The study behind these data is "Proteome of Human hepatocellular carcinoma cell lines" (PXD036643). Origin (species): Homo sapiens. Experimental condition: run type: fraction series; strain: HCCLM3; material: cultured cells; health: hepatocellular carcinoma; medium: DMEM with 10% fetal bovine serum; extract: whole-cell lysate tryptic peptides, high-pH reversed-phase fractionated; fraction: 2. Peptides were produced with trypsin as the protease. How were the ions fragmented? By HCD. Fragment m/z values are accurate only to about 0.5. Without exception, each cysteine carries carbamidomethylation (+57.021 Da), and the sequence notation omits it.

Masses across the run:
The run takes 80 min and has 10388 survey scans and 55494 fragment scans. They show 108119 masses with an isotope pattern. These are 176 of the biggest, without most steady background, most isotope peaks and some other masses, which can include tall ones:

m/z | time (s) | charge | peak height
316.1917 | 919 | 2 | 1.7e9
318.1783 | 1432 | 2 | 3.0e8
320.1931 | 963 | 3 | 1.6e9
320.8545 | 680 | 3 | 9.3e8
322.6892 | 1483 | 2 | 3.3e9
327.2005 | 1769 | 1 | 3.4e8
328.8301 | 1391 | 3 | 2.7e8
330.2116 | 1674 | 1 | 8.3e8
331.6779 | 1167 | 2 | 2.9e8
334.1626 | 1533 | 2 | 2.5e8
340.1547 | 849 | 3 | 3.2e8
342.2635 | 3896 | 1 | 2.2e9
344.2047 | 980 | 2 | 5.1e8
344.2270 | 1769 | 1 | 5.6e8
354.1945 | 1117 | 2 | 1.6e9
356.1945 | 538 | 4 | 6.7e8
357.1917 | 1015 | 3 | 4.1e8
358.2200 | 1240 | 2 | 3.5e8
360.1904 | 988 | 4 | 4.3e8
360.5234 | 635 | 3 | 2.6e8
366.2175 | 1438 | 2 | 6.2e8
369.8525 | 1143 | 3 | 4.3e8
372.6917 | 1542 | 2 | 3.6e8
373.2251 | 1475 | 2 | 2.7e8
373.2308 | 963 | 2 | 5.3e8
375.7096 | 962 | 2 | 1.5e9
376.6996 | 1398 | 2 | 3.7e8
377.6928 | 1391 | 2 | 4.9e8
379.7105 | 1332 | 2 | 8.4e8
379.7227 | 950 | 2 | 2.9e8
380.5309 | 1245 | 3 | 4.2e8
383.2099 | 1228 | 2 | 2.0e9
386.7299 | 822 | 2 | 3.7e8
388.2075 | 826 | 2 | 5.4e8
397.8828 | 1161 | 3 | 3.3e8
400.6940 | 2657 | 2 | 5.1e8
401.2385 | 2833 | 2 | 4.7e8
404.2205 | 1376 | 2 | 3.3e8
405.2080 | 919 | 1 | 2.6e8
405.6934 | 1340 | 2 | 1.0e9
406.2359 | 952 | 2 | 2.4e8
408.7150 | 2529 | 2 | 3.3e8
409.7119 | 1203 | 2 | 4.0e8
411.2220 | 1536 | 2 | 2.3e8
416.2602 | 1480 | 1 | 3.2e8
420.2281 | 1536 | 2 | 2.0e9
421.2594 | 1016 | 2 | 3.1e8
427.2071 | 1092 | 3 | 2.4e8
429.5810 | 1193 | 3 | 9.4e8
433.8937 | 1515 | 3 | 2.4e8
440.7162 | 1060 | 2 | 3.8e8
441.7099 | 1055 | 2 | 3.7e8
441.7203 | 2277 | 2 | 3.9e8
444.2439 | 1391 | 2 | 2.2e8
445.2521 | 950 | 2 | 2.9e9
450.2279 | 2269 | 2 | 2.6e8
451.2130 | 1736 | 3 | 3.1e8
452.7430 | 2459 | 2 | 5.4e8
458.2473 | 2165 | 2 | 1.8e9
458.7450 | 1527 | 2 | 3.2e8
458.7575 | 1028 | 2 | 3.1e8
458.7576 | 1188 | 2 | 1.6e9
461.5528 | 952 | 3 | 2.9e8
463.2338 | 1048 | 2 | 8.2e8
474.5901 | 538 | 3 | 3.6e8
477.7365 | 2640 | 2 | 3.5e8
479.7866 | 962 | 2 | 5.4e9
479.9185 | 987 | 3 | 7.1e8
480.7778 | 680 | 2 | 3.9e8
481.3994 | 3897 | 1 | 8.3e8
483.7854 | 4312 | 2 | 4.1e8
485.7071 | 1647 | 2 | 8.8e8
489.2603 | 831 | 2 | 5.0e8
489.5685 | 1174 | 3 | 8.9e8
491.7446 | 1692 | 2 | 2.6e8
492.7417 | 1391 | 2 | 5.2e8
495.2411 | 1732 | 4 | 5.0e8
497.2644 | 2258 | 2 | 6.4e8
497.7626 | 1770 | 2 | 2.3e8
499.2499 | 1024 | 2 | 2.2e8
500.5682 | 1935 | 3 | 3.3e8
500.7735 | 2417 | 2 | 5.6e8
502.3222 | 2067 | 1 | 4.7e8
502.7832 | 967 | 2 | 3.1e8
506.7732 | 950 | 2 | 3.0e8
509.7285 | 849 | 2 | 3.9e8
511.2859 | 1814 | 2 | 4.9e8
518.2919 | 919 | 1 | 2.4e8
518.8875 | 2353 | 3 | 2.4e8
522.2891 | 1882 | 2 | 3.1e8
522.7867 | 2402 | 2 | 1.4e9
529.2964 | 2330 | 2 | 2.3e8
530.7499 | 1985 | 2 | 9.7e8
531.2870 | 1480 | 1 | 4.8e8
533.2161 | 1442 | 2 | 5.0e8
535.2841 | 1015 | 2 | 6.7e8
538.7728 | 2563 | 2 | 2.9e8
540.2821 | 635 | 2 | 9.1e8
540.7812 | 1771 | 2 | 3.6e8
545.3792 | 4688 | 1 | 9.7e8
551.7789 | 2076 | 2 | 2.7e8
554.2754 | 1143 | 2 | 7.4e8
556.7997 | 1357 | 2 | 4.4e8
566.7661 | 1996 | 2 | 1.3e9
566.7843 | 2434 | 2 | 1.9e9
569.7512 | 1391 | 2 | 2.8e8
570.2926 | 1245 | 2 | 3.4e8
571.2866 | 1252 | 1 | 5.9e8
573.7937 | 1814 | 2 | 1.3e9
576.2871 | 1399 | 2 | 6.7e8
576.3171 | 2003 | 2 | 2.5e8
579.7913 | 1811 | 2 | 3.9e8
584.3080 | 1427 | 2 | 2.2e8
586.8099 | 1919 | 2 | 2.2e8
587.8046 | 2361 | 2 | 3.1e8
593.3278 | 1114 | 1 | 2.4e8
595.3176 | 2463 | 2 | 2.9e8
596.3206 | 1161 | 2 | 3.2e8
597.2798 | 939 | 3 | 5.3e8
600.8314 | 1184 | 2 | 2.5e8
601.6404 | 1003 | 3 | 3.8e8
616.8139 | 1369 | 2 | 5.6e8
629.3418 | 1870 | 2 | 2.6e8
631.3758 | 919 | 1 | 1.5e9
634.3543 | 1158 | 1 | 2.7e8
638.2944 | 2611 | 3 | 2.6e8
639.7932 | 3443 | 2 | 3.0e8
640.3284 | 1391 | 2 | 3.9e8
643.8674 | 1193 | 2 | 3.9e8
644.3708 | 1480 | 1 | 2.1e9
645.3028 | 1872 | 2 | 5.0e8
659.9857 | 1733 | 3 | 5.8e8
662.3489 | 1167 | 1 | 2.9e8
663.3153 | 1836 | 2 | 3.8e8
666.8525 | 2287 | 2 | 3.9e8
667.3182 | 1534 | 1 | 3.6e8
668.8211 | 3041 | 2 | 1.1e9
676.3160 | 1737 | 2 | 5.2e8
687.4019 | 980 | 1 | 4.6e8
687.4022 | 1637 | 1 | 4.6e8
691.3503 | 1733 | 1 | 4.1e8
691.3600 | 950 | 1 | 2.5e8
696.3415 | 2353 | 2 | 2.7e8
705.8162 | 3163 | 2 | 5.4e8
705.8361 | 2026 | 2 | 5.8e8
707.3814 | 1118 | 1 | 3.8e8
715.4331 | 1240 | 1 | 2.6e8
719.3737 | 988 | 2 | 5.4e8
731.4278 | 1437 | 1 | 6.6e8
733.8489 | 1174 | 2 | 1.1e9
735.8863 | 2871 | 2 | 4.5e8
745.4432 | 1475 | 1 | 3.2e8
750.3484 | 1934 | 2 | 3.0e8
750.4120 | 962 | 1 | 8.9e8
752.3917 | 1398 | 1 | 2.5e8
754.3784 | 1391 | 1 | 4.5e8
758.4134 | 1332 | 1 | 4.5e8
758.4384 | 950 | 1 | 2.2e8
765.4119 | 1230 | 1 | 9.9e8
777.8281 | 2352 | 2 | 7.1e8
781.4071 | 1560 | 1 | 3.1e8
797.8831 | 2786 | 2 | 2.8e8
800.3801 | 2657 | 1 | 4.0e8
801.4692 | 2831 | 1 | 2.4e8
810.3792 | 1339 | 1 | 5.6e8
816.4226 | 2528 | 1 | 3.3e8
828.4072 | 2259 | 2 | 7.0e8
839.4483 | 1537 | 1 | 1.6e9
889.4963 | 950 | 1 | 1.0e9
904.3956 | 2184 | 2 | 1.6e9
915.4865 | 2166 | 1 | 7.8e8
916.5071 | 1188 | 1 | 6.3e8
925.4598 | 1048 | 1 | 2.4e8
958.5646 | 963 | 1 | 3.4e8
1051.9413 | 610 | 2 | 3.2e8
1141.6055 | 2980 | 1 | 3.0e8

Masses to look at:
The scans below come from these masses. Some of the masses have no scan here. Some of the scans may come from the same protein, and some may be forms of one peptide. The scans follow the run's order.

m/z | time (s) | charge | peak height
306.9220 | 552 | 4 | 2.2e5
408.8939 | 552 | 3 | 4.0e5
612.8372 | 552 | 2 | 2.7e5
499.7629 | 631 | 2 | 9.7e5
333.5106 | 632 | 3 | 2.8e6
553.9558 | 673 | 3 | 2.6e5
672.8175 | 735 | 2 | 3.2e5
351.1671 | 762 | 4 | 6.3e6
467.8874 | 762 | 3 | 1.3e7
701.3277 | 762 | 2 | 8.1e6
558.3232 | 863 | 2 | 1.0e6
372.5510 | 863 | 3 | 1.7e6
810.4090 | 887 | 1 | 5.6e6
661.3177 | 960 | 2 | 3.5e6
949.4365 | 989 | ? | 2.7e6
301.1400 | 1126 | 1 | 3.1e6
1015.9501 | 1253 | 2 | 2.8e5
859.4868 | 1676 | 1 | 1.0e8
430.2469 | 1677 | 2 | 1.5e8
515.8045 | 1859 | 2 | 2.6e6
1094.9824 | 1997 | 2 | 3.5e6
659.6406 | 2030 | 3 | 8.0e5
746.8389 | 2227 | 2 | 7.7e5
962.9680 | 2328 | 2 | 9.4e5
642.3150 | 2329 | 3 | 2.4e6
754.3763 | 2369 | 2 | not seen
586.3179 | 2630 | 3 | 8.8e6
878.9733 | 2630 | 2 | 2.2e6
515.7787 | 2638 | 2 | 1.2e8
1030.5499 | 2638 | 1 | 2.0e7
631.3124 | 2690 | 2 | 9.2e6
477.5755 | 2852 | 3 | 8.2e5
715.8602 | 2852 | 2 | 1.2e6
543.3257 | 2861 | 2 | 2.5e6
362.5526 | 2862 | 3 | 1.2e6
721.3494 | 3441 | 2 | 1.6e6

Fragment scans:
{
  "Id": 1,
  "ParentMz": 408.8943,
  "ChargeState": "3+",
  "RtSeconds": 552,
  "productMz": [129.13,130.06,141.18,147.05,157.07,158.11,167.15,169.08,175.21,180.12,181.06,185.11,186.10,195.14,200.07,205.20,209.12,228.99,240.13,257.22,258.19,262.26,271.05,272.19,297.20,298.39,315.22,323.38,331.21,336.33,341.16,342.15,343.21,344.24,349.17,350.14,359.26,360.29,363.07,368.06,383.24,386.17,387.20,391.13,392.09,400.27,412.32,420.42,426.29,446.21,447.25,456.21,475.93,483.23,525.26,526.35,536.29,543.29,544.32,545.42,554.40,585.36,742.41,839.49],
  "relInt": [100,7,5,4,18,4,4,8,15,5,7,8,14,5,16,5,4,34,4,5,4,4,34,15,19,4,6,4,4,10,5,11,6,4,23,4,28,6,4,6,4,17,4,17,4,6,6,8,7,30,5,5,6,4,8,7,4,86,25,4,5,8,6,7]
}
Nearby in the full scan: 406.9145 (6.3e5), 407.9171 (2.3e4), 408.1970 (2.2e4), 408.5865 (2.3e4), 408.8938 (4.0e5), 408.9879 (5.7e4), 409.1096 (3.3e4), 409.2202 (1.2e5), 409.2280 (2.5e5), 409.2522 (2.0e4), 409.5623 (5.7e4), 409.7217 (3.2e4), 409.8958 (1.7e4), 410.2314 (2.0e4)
Peptide call: AGKEPAKPSPSR
Confidence in the match: confident, 99%
Protein: RalA-binding protein 1 (RALBP1, Q15311)
Peaks accounted for: 129.13 -> b2; 543.29 -> y5; 446.21 -> y4; 359.26 -> y3; 544.32 -> y5 iso1; 157.07 -> y1-H2O; 386.17 -> b4; 175.21 -> y1; 342.15 -> y3-NH3 or b7++; 336.33 -> y6++; 420.42 -> y8++; 525.26 -> y5-H2O; 839.49 -> y8; 742.41 -> y7; 360.29 -> y3 iso1; 554.40 -> b6; 257.22 -> b3; 447.25 -> y4 iso1; 262.26 -> y2; 483.23 -> b5; 536.29 -> b6-H2O; 240.13 -> b3-NH3; 387.20 -> b4 iso1

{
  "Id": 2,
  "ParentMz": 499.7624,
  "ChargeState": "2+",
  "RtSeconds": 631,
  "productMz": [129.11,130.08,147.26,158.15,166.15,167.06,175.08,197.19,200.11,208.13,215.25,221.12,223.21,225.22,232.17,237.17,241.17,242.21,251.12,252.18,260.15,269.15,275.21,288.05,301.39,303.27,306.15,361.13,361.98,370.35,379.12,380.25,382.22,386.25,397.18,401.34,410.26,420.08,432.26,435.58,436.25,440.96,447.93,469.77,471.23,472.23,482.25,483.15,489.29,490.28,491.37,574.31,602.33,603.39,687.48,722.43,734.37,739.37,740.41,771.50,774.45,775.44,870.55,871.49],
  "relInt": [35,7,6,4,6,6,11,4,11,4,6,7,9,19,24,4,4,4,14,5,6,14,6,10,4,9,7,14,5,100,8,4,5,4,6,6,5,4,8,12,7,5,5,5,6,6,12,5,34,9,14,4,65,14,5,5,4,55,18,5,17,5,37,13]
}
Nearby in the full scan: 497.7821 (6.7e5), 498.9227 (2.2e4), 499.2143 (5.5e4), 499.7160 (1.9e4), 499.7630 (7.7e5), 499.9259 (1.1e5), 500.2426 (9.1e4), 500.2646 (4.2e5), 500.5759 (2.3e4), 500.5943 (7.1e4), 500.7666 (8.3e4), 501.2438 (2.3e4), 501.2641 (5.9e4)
Peptide call: KMHLQEGR
Confidence in the match: confident, 99%
Protein: Formin-binding protein 1-like (FNBP1L, Q5T0N5)
Peaks accounted for: 370.35 -> y6++; 602.33 -> y5; 739.37 -> y6; 870.55 -> y7; 489.29 -> y4; 232.17 -> y2 or a2; 740.41 -> y6 iso1; 361.13 -> y3; 603.39 -> y5 iso1; 871.49 -> y7 iso1; 435.58 -> y7++; 482.25 -> a4; 175.08 -> y1; 490.28 -> y4 iso1; 379.12 -> b3-H2O; 472.23 -> y4-NH3; 471.23 -> y4-H2O; 260.15 -> b2; 397.18 -> b3; 722.43 -> y6-NH3; 158.15 -> y1-NH3; 242.21 -> b2-H2O

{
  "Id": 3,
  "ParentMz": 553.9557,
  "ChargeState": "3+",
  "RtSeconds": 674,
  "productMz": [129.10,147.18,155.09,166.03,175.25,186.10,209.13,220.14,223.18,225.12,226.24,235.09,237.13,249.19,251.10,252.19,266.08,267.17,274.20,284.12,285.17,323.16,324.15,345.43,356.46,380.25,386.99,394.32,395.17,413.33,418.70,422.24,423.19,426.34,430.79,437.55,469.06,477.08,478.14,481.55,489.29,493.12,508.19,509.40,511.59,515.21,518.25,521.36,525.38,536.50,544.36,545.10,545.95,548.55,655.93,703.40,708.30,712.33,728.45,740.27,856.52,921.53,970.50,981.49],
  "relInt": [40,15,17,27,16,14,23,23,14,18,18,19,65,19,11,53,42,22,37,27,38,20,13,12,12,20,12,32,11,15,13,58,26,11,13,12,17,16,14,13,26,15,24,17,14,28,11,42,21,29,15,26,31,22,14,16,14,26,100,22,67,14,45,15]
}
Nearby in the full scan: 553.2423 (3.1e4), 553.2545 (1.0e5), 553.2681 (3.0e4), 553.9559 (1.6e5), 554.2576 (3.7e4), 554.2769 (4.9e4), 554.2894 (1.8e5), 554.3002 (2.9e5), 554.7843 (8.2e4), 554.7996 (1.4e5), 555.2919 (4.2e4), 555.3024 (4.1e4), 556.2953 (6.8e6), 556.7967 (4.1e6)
Peptide call: VHLDKAQQNNVEHK
Confidence in the match: probable, 90%
Protein: Small ribosomal subunit protein eS7 (RPS7, P62081)
Peaks accounted for: 237.13 -> b2; 521.36 -> y13+++; 266.08 -> y2-H2O; 129.10 -> y1-H2O; 284.12 -> y2; 712.33 -> y12++; 209.13 -> a2; 740.27 -> y6; 413.33 -> y3; 147.18 -> y1; 655.93 -> y11++

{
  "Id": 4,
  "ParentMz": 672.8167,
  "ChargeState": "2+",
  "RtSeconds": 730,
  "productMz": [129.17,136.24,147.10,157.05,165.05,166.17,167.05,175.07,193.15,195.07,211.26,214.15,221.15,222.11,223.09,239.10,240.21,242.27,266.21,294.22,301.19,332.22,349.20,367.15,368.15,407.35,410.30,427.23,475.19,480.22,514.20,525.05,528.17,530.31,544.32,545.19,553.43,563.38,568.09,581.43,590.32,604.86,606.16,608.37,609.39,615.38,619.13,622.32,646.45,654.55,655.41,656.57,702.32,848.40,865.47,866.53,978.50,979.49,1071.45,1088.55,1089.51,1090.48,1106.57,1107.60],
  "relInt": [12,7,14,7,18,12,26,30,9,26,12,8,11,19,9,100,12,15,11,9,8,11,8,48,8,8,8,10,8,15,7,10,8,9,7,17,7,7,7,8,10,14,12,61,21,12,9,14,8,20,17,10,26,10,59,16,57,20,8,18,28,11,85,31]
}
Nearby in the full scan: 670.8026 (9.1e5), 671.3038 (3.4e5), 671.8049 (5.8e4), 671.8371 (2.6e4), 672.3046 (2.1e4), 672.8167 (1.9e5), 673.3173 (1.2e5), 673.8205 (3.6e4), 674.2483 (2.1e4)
Peptide call: THQLYSTSHDR
Confidence in the match: confident, 99%
Protein: U3 small nucleolar RNA-interacting protein 2 (RRP9, O43818)
Peaks accounted for: 239.10 -> b2; 1106.57 -> y9; 865.47 -> y7; 978.50 -> y8; 367.15 -> b3; 1107.60 -> y9 iso1; 175.07 -> y1; 1089.51 -> y9-NH3; 702.32 -> y6; 979.49 -> y8 iso1; 1088.55 -> y9-H2O; 866.53 -> y7 iso1; 480.22 -> b4; 622.32 -> y10++; 211.26 -> a2; 1090.48 -> y9-NH3 iso1; 221.15 -> b2-H2O; 427.23 -> y3; 410.30 -> y3-NH3; 349.20 -> b3-H2O; 368.15 -> b3 iso1; 514.20 -> y4; 136.24 -> immonium Y; 157.05 -> y1-H2O

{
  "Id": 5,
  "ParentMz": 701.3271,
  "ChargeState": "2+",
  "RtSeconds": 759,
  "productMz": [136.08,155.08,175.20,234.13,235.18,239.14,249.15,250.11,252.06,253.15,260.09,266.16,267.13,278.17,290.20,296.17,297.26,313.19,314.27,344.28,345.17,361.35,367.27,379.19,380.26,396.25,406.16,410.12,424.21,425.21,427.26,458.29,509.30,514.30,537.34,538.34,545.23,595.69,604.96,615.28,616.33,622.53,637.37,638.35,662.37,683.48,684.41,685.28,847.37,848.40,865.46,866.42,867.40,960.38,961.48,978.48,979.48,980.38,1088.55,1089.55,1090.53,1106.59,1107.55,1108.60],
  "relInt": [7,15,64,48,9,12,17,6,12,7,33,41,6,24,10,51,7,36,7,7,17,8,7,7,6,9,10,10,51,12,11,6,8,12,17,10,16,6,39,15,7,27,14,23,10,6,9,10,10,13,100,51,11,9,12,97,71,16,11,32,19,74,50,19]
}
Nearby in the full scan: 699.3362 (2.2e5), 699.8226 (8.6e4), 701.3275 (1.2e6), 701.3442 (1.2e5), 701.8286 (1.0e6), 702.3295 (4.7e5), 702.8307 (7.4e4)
Relative to scan 4, this peptide measures about 57.02 Da heavier. Shared peaks include scan 4's y1, y3, y4, y7, y8, y9 and y10++. Shifted by that mass: scan 4's b2 to 296.17 (b3 here), b3 to 424.21 (b4 here), b4 to 537.34 (b5 here).
Peptide call: GTHQLYSTSHDR
Confidence in the match: confident, 99%
Protein: U3 small nucleolar RNA-interacting protein 2 (RRP9, O43818)
Peaks accounted for: 865.46 -> y7; 978.48 -> y8; 1106.59 -> y9; 979.48 -> y8 iso1; 175.20 -> y1; 424.21 -> b4; 866.42 -> y7 iso1; 296.17 -> b3; 1107.55 -> y9 iso1; 1089.55 -> y9-NH3; 622.53 -> y10++; 278.17 -> b3-H2O; 1090.53 -> y9-NH3 iso1; 537.34 -> b5; 615.28 -> y5; 848.40 -> y7-NH3; 514.30 -> y4; 961.48 -> y8-NH3; 425.21 -> b4 iso1; 1088.55 -> y9-H2O; 427.26 -> y3; 406.16 -> b4-H2O; 290.20 -> y2; 396.25 -> a4; 509.30 -> a5; 616.33 -> y5 iso1; 136.08 -> immonium Y; 683.48 -> b6-NH3

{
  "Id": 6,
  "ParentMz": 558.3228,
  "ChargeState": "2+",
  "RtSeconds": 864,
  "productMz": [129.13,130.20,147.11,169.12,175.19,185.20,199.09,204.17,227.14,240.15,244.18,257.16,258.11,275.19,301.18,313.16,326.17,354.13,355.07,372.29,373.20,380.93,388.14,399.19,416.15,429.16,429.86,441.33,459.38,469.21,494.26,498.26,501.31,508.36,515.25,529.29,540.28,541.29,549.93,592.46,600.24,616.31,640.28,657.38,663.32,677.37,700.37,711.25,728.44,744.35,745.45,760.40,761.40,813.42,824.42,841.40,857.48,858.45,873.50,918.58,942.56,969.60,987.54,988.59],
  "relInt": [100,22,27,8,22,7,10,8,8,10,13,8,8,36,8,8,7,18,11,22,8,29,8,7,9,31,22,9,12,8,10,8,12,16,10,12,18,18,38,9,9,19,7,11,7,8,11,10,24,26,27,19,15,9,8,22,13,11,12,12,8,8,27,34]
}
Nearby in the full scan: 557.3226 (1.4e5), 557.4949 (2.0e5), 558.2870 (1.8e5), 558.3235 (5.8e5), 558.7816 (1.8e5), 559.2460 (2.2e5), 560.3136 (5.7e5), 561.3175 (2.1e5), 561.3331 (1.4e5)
Peptide call: GAEITGKAIQK
Confidence in the match: confident, 99%
Protein: Spartin (SPART, Q8N0X7)
Peaks accounted for: 129.13 -> b2 or y1-H2O; 275.19 -> y2; 147.11 -> y1; 987.54 -> y9; 745.45 -> y7; 728.44 -> b8 or y7-NH3; 841.40 -> b9; 429.86 -> y8++; 529.29 -> b6; 459.38 -> y4; 657.38 -> b7; 700.37 -> a8; 494.26 -> y9++; 240.15 -> b3-H2O; 441.33 -> y4-H2O; 388.14 -> y3; 969.60 -> b10 or y9-H2O; 257.16 -> y2-H2O; 824.42 -> b9-NH3; 640.28 -> b7-NH3

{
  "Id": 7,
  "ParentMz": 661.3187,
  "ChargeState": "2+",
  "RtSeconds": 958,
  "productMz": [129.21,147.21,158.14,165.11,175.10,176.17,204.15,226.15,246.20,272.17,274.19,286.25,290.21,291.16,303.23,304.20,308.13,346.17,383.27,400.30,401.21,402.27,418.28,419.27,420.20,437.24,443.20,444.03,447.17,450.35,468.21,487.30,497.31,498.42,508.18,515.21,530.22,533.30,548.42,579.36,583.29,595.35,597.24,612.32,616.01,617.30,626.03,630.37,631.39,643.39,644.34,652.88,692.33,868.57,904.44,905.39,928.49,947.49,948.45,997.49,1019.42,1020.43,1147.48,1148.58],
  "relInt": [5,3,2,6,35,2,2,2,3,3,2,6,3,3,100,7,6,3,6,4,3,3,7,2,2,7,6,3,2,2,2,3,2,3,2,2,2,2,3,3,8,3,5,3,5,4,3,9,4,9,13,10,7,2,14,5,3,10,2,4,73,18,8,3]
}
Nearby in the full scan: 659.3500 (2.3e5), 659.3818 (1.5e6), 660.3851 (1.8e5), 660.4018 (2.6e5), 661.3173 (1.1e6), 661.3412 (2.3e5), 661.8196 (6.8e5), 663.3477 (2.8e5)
Peptide call: FCEVRPDDKR
Confidence in the match: confident, 99%
Protein: Protein O-GlcNAcase (OGA, O60502)
Peaks accounted for: 303.23 -> y2; 1019.42 -> b8; 175.10 -> y1; 1020.43 -> b8 iso1; 904.44 -> b7; 630.37 -> y5; 1147.48 -> b9; 437.24 -> b3; 418.28 -> y3; 692.33 -> b5; 308.13 -> b2; 286.25 -> y2-NH3; 905.39 -> b7 iso1; 631.39 -> y5 iso1; 997.49 -> y8-NH3; 400.30 -> y3-H2O; 612.32 -> y5-H2O; 1148.58 -> b9 iso1; 290.21 -> b2-H2O; 533.30 -> y4; 158.14 -> y1-NH3; 868.57 -> y7-NH3; 515.21 -> y4-H2O

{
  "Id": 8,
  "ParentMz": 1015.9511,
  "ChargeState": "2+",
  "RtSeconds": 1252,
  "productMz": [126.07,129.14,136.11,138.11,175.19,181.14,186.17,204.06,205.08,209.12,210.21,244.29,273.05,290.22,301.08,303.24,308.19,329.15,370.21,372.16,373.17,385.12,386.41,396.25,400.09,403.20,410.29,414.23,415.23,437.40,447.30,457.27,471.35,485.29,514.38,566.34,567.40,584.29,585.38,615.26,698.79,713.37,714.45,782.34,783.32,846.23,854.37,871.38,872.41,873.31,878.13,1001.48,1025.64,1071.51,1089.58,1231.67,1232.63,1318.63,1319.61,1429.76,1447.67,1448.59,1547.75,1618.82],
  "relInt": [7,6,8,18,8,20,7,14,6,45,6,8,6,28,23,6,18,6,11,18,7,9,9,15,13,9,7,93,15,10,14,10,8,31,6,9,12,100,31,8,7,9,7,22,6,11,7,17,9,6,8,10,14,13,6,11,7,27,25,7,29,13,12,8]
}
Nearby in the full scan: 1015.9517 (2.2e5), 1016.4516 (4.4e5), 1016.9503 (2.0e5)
Peptide call: IYHAVESCAETADHSGQR
Confidence in the match: confident, 99%
Protein: Poly(ADP-ribose) glycohydrolase (PARG, Q86W56)
Peaks accounted for: 584.29 -> y5; 414.23 -> b3; 485.29 -> b4; 585.38 -> y5 iso1; 1447.67 -> b13 or y13; 1318.63 -> y12; 1319.61 -> y12 iso1; 782.34 -> b7-H2O; 871.38 -> y8; 415.23 -> b3 iso1; 396.25 -> b3-H2O; 447.30 -> y4; 1071.51 -> y10; 1231.67 -> y11; 457.27 -> a4; 566.34 -> b5-H2O or y5-H2O; 713.37 -> b6; 872.41 -> y8 iso1; 136.11 -> immonium Y; 878.13 -> y16++; 175.19 -> y1; 1232.63 -> y11 iso1; 854.37 -> y8-NH3; 783.32 -> b7-H2O iso1; 303.24 -> y2

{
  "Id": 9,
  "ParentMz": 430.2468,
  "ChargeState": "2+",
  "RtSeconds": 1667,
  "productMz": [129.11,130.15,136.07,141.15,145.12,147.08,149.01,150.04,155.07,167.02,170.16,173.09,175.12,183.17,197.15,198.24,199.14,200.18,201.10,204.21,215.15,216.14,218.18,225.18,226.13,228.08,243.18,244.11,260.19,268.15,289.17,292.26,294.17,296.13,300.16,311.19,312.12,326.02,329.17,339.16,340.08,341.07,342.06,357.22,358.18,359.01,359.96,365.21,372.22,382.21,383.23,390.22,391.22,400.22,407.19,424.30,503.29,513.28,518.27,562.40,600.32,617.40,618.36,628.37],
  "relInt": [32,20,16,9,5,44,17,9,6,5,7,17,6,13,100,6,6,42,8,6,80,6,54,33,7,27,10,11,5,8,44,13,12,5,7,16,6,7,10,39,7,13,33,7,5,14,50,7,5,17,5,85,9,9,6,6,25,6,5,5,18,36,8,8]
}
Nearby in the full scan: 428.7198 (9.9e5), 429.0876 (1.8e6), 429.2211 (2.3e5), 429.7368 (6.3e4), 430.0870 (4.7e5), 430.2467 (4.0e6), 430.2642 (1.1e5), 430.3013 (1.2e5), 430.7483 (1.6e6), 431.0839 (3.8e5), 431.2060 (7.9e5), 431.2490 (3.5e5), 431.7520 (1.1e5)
Peptide call: ELNITAAK
Confidence in the match: confident, 99%
Protein: Small ribosomal subunit protein eS7 (RPS7, P62081)
Peaks accounted for: 390.22 -> y4; 215.15 -> a2; 218.18 -> y2; 289.17 -> y3; 147.08 -> y1; 200.18 -> y2-H2O; 339.16 -> b3-H2O; 617.40 -> y6; 225.18 -> b2-H2O; 129.11 -> y1-H2O; 503.29 -> y5; 600.32 -> y6-NH3; 243.18 -> b2; 329.17 -> a3; 391.22 -> y4 iso1; 618.36 -> y6 iso1; 357.22 -> b3; 372.22 -> y4-H2O

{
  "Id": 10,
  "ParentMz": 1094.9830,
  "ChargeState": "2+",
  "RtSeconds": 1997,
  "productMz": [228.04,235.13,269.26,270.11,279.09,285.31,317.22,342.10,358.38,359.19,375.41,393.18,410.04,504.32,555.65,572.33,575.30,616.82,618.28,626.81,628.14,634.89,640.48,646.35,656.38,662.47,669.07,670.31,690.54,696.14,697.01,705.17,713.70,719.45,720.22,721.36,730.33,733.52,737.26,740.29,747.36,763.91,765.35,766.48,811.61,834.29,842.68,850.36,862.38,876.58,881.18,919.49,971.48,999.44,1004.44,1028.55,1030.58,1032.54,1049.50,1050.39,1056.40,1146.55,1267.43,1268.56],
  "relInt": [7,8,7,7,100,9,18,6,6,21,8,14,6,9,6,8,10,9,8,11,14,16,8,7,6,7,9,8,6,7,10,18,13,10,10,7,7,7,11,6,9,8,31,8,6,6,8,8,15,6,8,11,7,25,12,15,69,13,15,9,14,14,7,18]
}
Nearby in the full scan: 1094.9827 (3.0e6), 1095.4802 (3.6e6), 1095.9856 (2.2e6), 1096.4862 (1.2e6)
Peptide call: TGSGGPGNHPHGPDASAEGLNPY
Confidence in the match: confident, 99%
Protein: Fermitin family homolog 3 (FERMT3, Q86UX7)
Peaks accounted for: 279.09 -> y2; 765.35 -> b9; 999.44 -> b11; 1268.56 -> b14; 634.89 -> b14++; 862.38 -> b10; 393.18 -> y3; 1056.40 -> b12; 628.14 -> b8; 1004.44 -> b22++; 737.26 -> a9; 747.36 -> b9-H2O; 766.48 -> b9 iso1; 850.36 -> y8; 971.48 -> a11; 228.04 -> b3-H2O; 342.10 -> b5-H2O; 834.29 -> a10

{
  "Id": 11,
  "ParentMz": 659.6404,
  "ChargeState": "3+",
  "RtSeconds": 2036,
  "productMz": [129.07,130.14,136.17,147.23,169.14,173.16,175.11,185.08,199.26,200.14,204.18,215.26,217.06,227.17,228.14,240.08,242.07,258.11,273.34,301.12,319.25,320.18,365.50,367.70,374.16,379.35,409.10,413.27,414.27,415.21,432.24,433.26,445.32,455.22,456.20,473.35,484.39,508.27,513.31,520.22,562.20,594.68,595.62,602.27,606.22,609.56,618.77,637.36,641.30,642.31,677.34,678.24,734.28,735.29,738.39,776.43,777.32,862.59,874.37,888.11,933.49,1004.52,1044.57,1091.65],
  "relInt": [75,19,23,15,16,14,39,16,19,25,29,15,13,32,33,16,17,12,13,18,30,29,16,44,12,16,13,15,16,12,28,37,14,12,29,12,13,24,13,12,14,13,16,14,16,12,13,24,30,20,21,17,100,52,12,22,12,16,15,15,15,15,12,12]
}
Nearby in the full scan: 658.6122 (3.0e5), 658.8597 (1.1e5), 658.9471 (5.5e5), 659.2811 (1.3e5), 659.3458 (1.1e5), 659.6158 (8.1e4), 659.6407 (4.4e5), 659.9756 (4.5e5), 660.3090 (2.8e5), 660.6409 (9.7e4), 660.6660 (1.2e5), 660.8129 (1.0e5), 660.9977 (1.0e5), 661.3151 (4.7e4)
Peptide call: DSGSFQHDVAAKPEEGFR
Confidence in the match: confident, 99%
Protein: Homologous recombination OB-fold protein (HROB, Q8N3J3)
Peaks accounted for: 734.28 -> y6; 367.70 -> y6++; 175.11 -> y1; 319.25 -> y5++; 637.36 -> y5; 508.27 -> y4; 242.07 -> b3-H2O; 862.59 -> y7; 185.08 -> b2-H2O; 379.35 -> y3; 933.49 -> y8; 1004.52 -> y9; 888.11 -> y16++; 874.37 -> b8; 1044.57 -> b10

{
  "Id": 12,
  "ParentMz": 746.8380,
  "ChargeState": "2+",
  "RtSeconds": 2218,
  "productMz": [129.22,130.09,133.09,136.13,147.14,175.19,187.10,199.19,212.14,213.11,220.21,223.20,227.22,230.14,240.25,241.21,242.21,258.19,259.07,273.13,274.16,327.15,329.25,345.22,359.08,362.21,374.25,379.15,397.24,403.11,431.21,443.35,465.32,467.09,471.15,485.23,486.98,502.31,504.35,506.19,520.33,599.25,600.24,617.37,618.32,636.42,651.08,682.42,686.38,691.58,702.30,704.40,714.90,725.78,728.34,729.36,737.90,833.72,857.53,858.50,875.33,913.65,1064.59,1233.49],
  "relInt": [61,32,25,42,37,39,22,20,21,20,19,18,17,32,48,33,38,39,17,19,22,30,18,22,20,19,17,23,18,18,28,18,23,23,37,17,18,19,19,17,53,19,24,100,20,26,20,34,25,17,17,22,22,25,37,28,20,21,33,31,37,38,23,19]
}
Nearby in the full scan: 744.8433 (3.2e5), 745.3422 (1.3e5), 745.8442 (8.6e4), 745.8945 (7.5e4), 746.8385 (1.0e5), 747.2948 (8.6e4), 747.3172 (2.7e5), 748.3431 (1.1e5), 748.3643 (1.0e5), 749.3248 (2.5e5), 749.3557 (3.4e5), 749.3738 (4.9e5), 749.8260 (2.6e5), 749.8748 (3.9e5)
Peptide call: QESCLGNSPPFEK
Confidence in the match: confident, 99%
Protein: Poly(ADP-ribose) glycohydrolase (PARG, Q86W56)
Peaks accounted for: 617.37 -> y5; 129.22 -> y1-H2O; 520.33 -> y4; 258.19 -> b2; 147.14 -> y1; 875.33 -> y8; 230.14 -> a2; 327.15 -> b3-H2O; 686.38 -> y6-H2O; 600.24 -> b5-H2O; 704.40 -> y6; 345.22 -> b3; 737.90 -> precursor-H2O++; 618.32 -> b5; 502.31 -> y4-H2O

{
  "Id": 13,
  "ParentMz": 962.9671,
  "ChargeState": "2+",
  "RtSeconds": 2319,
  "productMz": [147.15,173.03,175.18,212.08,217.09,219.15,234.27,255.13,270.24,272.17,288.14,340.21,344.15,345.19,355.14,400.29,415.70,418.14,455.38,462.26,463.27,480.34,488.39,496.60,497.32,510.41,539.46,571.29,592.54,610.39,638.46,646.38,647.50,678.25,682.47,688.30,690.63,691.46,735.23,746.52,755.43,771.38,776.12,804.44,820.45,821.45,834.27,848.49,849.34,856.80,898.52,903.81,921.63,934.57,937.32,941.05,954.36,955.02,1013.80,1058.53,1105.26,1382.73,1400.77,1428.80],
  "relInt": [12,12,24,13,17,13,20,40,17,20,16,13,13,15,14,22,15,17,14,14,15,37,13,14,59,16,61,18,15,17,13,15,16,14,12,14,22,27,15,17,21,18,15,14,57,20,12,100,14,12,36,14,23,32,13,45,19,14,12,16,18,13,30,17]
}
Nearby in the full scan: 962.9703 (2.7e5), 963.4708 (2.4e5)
Peptide call: NDGEESTDRTPLLPGAPR
Confidence in the match: confident, 99%
Protein: Sialin (SLC17A5, Q9NRA2)
Peaks accounted for: 848.49 -> y16++ or b8; 539.46 -> y10++; 497.32 -> y5; 820.45 -> y8; 480.34 -> y5-NH3; 175.18 -> y1; 921.63 -> y9; 400.29 -> y4; 755.43 -> y14++; 272.17 -> y2; 821.45 -> y8 iso1; 1428.80 -> b13; 610.39 -> y6; 647.50 -> y12++; 212.08 -> b2-H2O

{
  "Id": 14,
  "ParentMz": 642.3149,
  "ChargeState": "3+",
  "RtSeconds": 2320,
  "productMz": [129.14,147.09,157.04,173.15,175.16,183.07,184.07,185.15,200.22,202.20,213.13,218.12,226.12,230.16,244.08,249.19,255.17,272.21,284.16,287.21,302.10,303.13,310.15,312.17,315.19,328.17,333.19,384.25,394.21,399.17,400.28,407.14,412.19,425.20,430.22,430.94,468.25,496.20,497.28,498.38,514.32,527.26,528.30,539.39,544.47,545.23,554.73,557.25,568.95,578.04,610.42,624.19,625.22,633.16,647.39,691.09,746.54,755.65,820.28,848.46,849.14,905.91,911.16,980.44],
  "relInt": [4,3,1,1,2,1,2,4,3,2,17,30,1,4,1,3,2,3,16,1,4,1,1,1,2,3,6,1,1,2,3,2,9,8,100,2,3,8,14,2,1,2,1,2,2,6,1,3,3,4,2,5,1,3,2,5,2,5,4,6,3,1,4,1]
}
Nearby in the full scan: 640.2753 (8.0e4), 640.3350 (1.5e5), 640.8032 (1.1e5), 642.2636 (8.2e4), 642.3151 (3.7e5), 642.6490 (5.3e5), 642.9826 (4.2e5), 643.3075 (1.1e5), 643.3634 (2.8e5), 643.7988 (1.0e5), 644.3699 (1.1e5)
The same neutral mass as scan 13, at another charge and at about the same time. The peaks in common include that scan's y1, y2, y4, y5, y6, y10++, y12++ and y14++.
Peptide call: NDGEESTDRTPLLPGAPR
Confidence in the match: confident, 99%
Protein: Sialin (SLC17A5, Q9NRA2)
Peaks accounted for: 213.13 -> b2-NH3; 497.28 -> y5; 545.23 -> b5; 755.65 -> y14++; 691.09 -> y13++; 230.16 -> b2; 272.21 -> y2; 249.19 -> y5++; 400.28 -> y4; 610.42 -> y6; 399.17 -> b4-NH3; 539.39 -> y10++; 255.17 -> y2-NH3; 527.26 -> b5-H2O; 647.39 -> y12++; 175.16 -> y1; 498.38 -> y5 iso1; 528.30 -> b5-H2O iso1

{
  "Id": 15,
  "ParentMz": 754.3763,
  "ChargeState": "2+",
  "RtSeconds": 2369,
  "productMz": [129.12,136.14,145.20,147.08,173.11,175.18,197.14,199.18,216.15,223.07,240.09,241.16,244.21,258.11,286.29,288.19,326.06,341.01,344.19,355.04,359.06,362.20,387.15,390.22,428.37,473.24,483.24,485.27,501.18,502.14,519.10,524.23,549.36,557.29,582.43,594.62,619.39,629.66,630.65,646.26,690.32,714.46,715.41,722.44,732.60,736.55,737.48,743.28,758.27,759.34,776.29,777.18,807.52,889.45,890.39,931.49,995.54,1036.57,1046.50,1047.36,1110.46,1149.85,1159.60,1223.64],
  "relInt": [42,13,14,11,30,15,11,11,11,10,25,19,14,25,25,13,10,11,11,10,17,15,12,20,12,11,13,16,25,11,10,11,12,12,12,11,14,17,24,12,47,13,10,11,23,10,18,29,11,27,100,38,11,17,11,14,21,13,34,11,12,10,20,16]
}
Peptide call: KETLFIPCENEK
Confidence in the match: confident, 99%
Protein: Peptide-N(4)-(N-acetyl-beta-glucosaminyl)asparagine amidase (NGLY1, Q96IV0)
Peaks accounted for: 776.29 -> y6; 690.32 -> y11++; 129.12 -> y1-H2O; 777.18 -> y6 iso1; 759.34 -> y6-NH3; 258.11 -> b2; 240.09 -> b2-H2O; 390.22 -> y3; 359.06 -> b3; 889.45 -> y7; 619.39 -> b5; 1036.57 -> y8; 714.46 -> b6-H2O; 147.08 -> y1; 890.39 -> y7 iso1; 758.27 -> y6-H2O; 519.10 -> y4 or y8++

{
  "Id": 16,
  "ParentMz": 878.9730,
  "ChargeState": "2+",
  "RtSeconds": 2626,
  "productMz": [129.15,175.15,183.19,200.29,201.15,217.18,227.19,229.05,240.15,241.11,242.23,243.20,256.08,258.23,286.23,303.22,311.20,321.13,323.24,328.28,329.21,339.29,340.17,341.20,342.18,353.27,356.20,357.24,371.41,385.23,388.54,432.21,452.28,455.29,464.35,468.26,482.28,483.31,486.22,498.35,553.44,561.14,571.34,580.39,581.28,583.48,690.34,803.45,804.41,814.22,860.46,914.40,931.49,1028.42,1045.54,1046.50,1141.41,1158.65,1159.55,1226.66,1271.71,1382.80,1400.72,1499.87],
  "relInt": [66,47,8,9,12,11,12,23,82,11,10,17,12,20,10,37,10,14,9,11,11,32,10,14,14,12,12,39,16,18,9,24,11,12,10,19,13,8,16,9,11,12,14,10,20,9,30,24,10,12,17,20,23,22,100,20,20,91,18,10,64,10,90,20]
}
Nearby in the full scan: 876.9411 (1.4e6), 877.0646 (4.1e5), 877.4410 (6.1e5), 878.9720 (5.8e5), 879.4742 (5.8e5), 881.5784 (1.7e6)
Peptide call: EKVELLNQLEEEKR
Confidence in the match: confident, 99%
Protein: CAP-Gly domain-containing linker protein 1 (CLIP1, P30622)
Peaks accounted for: 1045.54 -> y8; 1158.65 -> y9; 1400.72 -> y11; 240.15 -> b2-H2O; 1271.71 -> y10; 175.15 -> y1; 357.24 -> b3; 303.22 -> y2; 339.29 -> b3-H2O; 690.34 -> y5; 432.21 -> y3; 803.45 -> y6; 931.49 -> y7; 581.28 -> b5-H2O; 1499.87 -> y12; 1046.50 -> y8 iso1; 258.23 -> b2; 468.26 -> b4-H2O; 1159.55 -> y9 iso1; 486.22 -> b4; 571.34 -> a5; 329.21 -> a3; 286.23 -> y2-NH3; 804.41 -> y6 iso1

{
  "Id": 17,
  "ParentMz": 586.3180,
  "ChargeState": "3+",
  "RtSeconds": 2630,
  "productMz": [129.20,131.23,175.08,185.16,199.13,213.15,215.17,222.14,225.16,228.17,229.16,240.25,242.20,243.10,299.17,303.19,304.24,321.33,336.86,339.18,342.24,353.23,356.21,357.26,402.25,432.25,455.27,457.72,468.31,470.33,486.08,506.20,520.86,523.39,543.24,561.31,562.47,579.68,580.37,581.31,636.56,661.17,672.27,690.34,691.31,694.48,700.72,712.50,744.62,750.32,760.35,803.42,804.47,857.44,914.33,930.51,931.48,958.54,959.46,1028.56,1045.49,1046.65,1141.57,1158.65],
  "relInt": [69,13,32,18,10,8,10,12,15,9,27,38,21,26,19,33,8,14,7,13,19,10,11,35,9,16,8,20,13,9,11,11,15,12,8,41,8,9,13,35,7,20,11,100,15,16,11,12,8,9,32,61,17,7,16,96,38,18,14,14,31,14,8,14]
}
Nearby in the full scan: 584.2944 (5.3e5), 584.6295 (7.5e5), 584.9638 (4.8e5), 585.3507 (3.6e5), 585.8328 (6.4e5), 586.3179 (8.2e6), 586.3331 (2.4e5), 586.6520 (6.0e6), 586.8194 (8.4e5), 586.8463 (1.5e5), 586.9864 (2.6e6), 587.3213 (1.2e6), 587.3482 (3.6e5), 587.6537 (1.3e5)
The same neutral mass as scan 16, at another charge and at about the same time. Shared peaks include scan 16's b3, y1, y2, y3, y5, y6, y8 and y9.
Peptide call: EKVELLNQLEEEKR
Confidence in the match: confident, 99%
Protein: CAP-Gly domain-containing linker protein 1 (CLIP1, P30622)
Peaks accounted for: 690.34 -> y5; 803.42 -> y6; 561.31 -> y4; 581.31 -> b5-H2O; 357.26 -> b3; 303.19 -> y2; 175.08 -> y1; 1045.49 -> y8; 804.47 -> y6 iso1; 694.48 -> b6-H2O; 432.25 -> y3; 691.31 -> y5 iso1; 1158.65 -> y9; 1046.65 -> y8 iso1; 339.18 -> b3-H2O; 712.50 -> b6; 523.39 -> y8++; 700.72 -> y11++; 402.25 -> y6++; 750.32 -> y12++; 562.47 -> y4 iso1; 543.24 -> y4-H2O; 1141.57 -> y9-NH3; 636.56 -> y10++; 336.86 -> y5-H2O++

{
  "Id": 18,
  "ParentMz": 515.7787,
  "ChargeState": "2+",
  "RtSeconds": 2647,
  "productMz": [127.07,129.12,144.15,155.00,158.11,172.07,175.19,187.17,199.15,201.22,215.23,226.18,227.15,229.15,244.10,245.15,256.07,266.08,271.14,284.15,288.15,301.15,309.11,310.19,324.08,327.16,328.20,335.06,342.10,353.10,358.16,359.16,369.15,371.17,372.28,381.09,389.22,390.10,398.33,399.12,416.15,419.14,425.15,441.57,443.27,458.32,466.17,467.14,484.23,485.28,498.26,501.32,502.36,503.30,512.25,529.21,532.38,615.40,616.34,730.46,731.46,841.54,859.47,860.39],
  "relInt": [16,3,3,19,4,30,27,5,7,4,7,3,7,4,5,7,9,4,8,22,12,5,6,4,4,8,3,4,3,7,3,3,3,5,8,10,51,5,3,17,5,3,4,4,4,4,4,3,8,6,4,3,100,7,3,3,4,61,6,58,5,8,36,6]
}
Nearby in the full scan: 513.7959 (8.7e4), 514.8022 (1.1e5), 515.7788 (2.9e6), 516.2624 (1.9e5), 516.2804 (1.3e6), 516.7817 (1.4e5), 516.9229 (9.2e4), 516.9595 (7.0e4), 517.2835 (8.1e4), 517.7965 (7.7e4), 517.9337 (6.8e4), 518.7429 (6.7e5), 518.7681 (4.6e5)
Peptide call: GNEDIITLR
Confidence in the match: confident, 99%
Protein: Proliferating cell nuclear antigen (PCNA, P12004)
Peaks accounted for: 502.36 -> y4; 615.40 -> y5; 730.46 -> y6; 389.22 -> y3; 859.47 -> y7; 172.07 -> b2; 175.19 -> y1; 284.15 -> b3-NH3; 155.00 -> b2-NH3; 399.12 -> b4-NH3; 288.15 -> y2; 484.23 -> y4-H2O; 271.14 -> y2-NH3; 841.54 -> y7-H2O; 503.30 -> y4 iso1; 616.34 -> y5 iso1; 860.39 -> y7 iso1; 301.15 -> b3; 416.15 -> b4; 731.46 -> y6 iso1; 390.10 -> y3 iso1; 158.11 -> y1-NH3; 512.25 -> b5-NH3; 529.21 -> b5; 144.15 -> a2

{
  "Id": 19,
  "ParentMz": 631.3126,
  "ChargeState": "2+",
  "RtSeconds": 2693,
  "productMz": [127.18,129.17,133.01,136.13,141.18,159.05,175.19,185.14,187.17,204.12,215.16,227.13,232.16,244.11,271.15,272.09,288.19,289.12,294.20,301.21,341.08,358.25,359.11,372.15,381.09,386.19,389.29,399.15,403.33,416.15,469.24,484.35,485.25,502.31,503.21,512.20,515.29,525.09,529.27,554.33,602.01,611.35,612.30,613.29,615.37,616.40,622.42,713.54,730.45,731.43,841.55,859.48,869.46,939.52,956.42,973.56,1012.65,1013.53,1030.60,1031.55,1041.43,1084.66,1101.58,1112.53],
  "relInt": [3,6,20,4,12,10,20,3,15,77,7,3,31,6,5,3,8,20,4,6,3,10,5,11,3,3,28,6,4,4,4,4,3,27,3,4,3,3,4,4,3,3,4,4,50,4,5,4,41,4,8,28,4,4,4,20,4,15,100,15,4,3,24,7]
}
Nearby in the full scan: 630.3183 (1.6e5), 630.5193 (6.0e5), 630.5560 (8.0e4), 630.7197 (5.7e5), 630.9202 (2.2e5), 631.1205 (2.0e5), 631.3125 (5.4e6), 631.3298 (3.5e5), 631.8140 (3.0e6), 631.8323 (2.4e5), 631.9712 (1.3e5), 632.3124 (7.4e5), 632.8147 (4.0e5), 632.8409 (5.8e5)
Relative to scan 18, this peptide measures about 231.07 Da heavier. Recurring here: that scan's y1, y2, y3, y4, y5, y6 and y7.
Peptide call: CAGNEDIITLR
Confidence in the match: confident, 99%
Protein: Proliferating cell nuclear antigen (PCNA, P12004)
Peaks accounted for: 1030.60 -> y9; 204.12 -> a2; 615.37 -> y5; 730.45 -> y6; 232.16 -> b2; 389.29 -> y3; 859.48 -> y7; 502.31 -> y4; 1101.58 -> y10; 973.56 -> y8; 175.19 -> y1; 289.12 -> b3; 133.01 -> a1; 1013.53 -> y9-NH3; 1031.55 -> y9 iso1; 372.15 -> y3-NH3; 841.55 -> y7-H2O; 288.19 -> y2; 622.42 -> precursor-H2O++; 731.43 -> y6 iso1; 1012.65 -> y9-H2O; 484.35 -> y4-H2O; 956.42 -> b9-H2O; 616.40 -> y5 iso1; 386.19 -> b4-NH3; 503.21 -> y4 iso1; 1084.66 -> y10-NH3

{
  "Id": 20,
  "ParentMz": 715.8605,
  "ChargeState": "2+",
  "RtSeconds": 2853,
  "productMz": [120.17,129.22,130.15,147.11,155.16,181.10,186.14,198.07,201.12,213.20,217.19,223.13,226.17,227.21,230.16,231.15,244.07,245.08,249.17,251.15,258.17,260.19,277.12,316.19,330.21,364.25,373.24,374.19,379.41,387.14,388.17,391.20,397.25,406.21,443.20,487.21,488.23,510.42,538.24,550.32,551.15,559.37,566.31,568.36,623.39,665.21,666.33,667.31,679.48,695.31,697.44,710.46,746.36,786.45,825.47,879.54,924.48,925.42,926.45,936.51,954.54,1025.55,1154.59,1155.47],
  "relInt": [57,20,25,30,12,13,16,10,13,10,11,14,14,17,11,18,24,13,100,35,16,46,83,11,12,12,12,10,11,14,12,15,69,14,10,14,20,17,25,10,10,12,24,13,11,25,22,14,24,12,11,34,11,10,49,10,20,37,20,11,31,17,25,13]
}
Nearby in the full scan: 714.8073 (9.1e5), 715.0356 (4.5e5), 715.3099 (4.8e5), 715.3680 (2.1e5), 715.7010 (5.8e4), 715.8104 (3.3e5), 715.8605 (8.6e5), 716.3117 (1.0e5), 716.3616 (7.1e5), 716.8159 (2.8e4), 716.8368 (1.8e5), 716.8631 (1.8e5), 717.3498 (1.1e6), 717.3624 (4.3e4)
Peptide call: FEEAEN[+0.9840]SLLHLK
Confidence in the match: confident, 99%
Protein: Serum paraoxonase/arylesterase 2 (PON2, Q15165)
Peaks accounted for: 249.17 -> a2; 277.12 -> b2; 397.25 -> y3; 825.47 -> y7; 260.19 -> y2; 710.46 -> y6; 954.54 -> y8; 147.11 -> y1; 1154.59 -> y10; 1025.55 -> y9; 510.42 -> y4; 406.21 -> b3; 1155.47 -> y10 iso1; 623.39 -> y5; 936.51 -> y8-H2O

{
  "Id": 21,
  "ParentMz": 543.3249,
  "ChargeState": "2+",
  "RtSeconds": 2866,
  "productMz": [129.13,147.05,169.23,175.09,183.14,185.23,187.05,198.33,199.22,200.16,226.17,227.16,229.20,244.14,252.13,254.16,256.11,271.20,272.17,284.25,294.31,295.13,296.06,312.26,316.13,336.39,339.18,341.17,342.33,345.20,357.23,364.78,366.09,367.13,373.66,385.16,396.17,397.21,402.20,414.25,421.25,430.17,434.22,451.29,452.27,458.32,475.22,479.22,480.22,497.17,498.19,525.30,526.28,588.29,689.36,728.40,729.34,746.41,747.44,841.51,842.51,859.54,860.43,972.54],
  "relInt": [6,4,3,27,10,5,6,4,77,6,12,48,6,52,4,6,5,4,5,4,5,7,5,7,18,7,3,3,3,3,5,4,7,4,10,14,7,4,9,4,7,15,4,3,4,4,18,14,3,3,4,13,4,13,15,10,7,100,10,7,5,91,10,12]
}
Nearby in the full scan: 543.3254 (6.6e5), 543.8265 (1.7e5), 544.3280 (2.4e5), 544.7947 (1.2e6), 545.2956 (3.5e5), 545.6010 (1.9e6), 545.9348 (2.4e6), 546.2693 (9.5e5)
Peptide call: LLIGTLYHR
Confidence in the match: confident, 99%
Protein: Serum paraoxonase/arylesterase 2 (PON2, Q15165)
Peaks accounted for: 746.41 -> y6; 859.54 -> y7; 199.22 -> a2; 227.16 -> b2; 175.09 -> y1; 475.22 -> y3; 430.17 -> y7++; 689.36 -> y5; 588.29 -> y4; 972.54 -> y8; 373.66 -> y6++; 860.43 -> y7 iso1; 728.40 -> y6-H2O; 747.44 -> y6 iso1; 841.51 -> y7-H2O; 295.13 -> y2-NH3; 345.20 -> y5++

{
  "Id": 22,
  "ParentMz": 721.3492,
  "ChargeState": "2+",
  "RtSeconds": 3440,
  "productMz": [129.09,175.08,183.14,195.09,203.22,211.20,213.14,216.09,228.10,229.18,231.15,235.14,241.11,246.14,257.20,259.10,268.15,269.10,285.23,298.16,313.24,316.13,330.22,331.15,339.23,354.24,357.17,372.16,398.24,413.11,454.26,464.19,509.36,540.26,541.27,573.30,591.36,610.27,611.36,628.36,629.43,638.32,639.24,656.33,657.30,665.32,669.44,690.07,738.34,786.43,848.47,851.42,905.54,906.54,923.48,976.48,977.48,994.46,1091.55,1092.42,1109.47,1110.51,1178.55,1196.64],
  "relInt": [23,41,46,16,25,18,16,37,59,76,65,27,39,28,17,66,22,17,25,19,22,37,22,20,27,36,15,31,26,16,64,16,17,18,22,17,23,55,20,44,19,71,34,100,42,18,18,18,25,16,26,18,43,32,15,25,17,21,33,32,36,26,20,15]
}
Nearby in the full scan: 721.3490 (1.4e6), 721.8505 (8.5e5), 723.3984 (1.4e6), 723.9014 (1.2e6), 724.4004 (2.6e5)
Peptide call: EELFHPLGADSQV
Confidence in the match: confident, 99%
Protein: Solute carrier family 2, facilitated glucose transporter member 1 (SLC2A1, P11166)
Peaks accounted for: 656.33 -> b5; 638.32 -> b5-H2O; 259.10 -> b2; 231.15 -> a2; 228.10 -> y2-H2O; 657.30 -> b5 iso1; 241.11 -> b2-H2O; 316.13 -> y3-NH3; 1109.47 -> b10; 354.24 -> b3-H2O; 639.24 -> b5-H2O iso1; 1091.55 -> b10-H2O; 372.16 -> b3; 246.14 -> y2; 848.47 -> b7-H2O; 1110.51 -> b10 iso1; 976.48 -> b9-H2O; 994.46 -> b9; 1178.55 -> b11-H2O; 977.48 -> b9-H2O iso1; 786.43 -> y8; 923.48 -> y9 or b8; 1196.64 -> b11

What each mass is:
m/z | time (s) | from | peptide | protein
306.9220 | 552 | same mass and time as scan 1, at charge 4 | AGKEPAKPSPSR | RALBP1
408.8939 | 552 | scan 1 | AGKEPAKPSPSR | RALBP1
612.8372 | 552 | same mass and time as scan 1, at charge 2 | AGKEPAKPSPSR | RALBP1
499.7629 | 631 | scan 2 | KMHLQEGR | FNBP1L
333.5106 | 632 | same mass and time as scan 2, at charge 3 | KMHLQEGR | FNBP1L
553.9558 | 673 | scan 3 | VHLDKAQQNNVEHK | RPS7
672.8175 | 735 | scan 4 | THQLYSTSHDR | RRP9
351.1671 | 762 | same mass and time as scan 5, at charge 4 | GTHQLYSTSHDR | RRP9
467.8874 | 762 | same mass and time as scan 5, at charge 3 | GTHQLYSTSHDR | RRP9
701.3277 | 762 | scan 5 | GTHQLYSTSHDR | RRP9
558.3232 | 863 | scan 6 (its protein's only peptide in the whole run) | GAEITGKAIQK | SPART (rests on one peptide)
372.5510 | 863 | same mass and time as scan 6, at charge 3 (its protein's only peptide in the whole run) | GAEITGKAIQK | SPART (rests on one peptide)
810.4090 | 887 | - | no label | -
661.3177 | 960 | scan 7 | FCEVRPDDKR | OGA
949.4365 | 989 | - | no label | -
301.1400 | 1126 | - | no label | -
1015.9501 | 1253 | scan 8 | IYHAVESCAETADHSGQR | PARG
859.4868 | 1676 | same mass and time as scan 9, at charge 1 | ELNITAAK | RPS7
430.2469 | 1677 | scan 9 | ELNITAAK | RPS7
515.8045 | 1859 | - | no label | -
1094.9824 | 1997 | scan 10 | TGSGGPGNHPHGPDASAEGLNPY | FERMT3
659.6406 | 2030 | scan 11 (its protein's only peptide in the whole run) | DSGSFQHDVAAKPEEGFR | HROB (rests on one peptide)
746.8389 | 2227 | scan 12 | QESCLGNSPPFEK | PARG
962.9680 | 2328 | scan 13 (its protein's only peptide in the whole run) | NDGEESTDRTPLLPGAPR | SLC17A5 (rests on one peptide)
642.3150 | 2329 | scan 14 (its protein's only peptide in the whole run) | NDGEESTDRTPLLPGAPR | SLC17A5 (rests on one peptide)
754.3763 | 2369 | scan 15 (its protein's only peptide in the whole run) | KETLFIPCENEK | NGLY1 (rests on one peptide)
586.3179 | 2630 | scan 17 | EKVELLNQLEEEKR | CLIP1
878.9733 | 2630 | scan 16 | EKVELLNQLEEEKR | CLIP1
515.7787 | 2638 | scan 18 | GNEDIITLR | PCNA
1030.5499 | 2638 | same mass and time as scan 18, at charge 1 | GNEDIITLR | PCNA
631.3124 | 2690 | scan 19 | CAGNEDIITLR | PCNA
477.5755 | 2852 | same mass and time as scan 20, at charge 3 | FEEAEN[+0.9840]SLLHLK | PON2
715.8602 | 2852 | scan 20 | FEEAEN[+0.9840]SLLHLK | PON2
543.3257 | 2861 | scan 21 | LLIGTLYHR | PON2
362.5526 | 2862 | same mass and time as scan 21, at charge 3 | LLIGTLYHR | PON2
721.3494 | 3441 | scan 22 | EELFHPLGADSQV | SLC2A1

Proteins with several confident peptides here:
- Scans 3 and 9: 2 peptides of Small ribosomal subunit protein eS7 (RPS7, P62081). These scans cover residues 42-49 and 156-169 of its 194 residues.
- Scans 4 and 5: 2 peptides of U3 small nucleolar RNA-interacting protein 2 (RRP9, O43818). These scans cover residues 252-263 of its 475 residues.
- Scans 8 and 12: 2 peptides of Poly(ADP-ribose) glycohydrolase (PARG, Q86W56). These scans cover residues 284-296 and 956-973 of its 976 residues.
- Scans 18 and 19: 2 peptides of Proliferating cell nuclear antigen (PCNA, P12004). These scans cover residues 81-91 of its 261 residues.
- Scans 20 and 21: 2 peptides of Serum paraoxonase/arylesterase 2 (PON2, Q15165). These scans cover residues 145-156 and 340-348 of its 354 residues.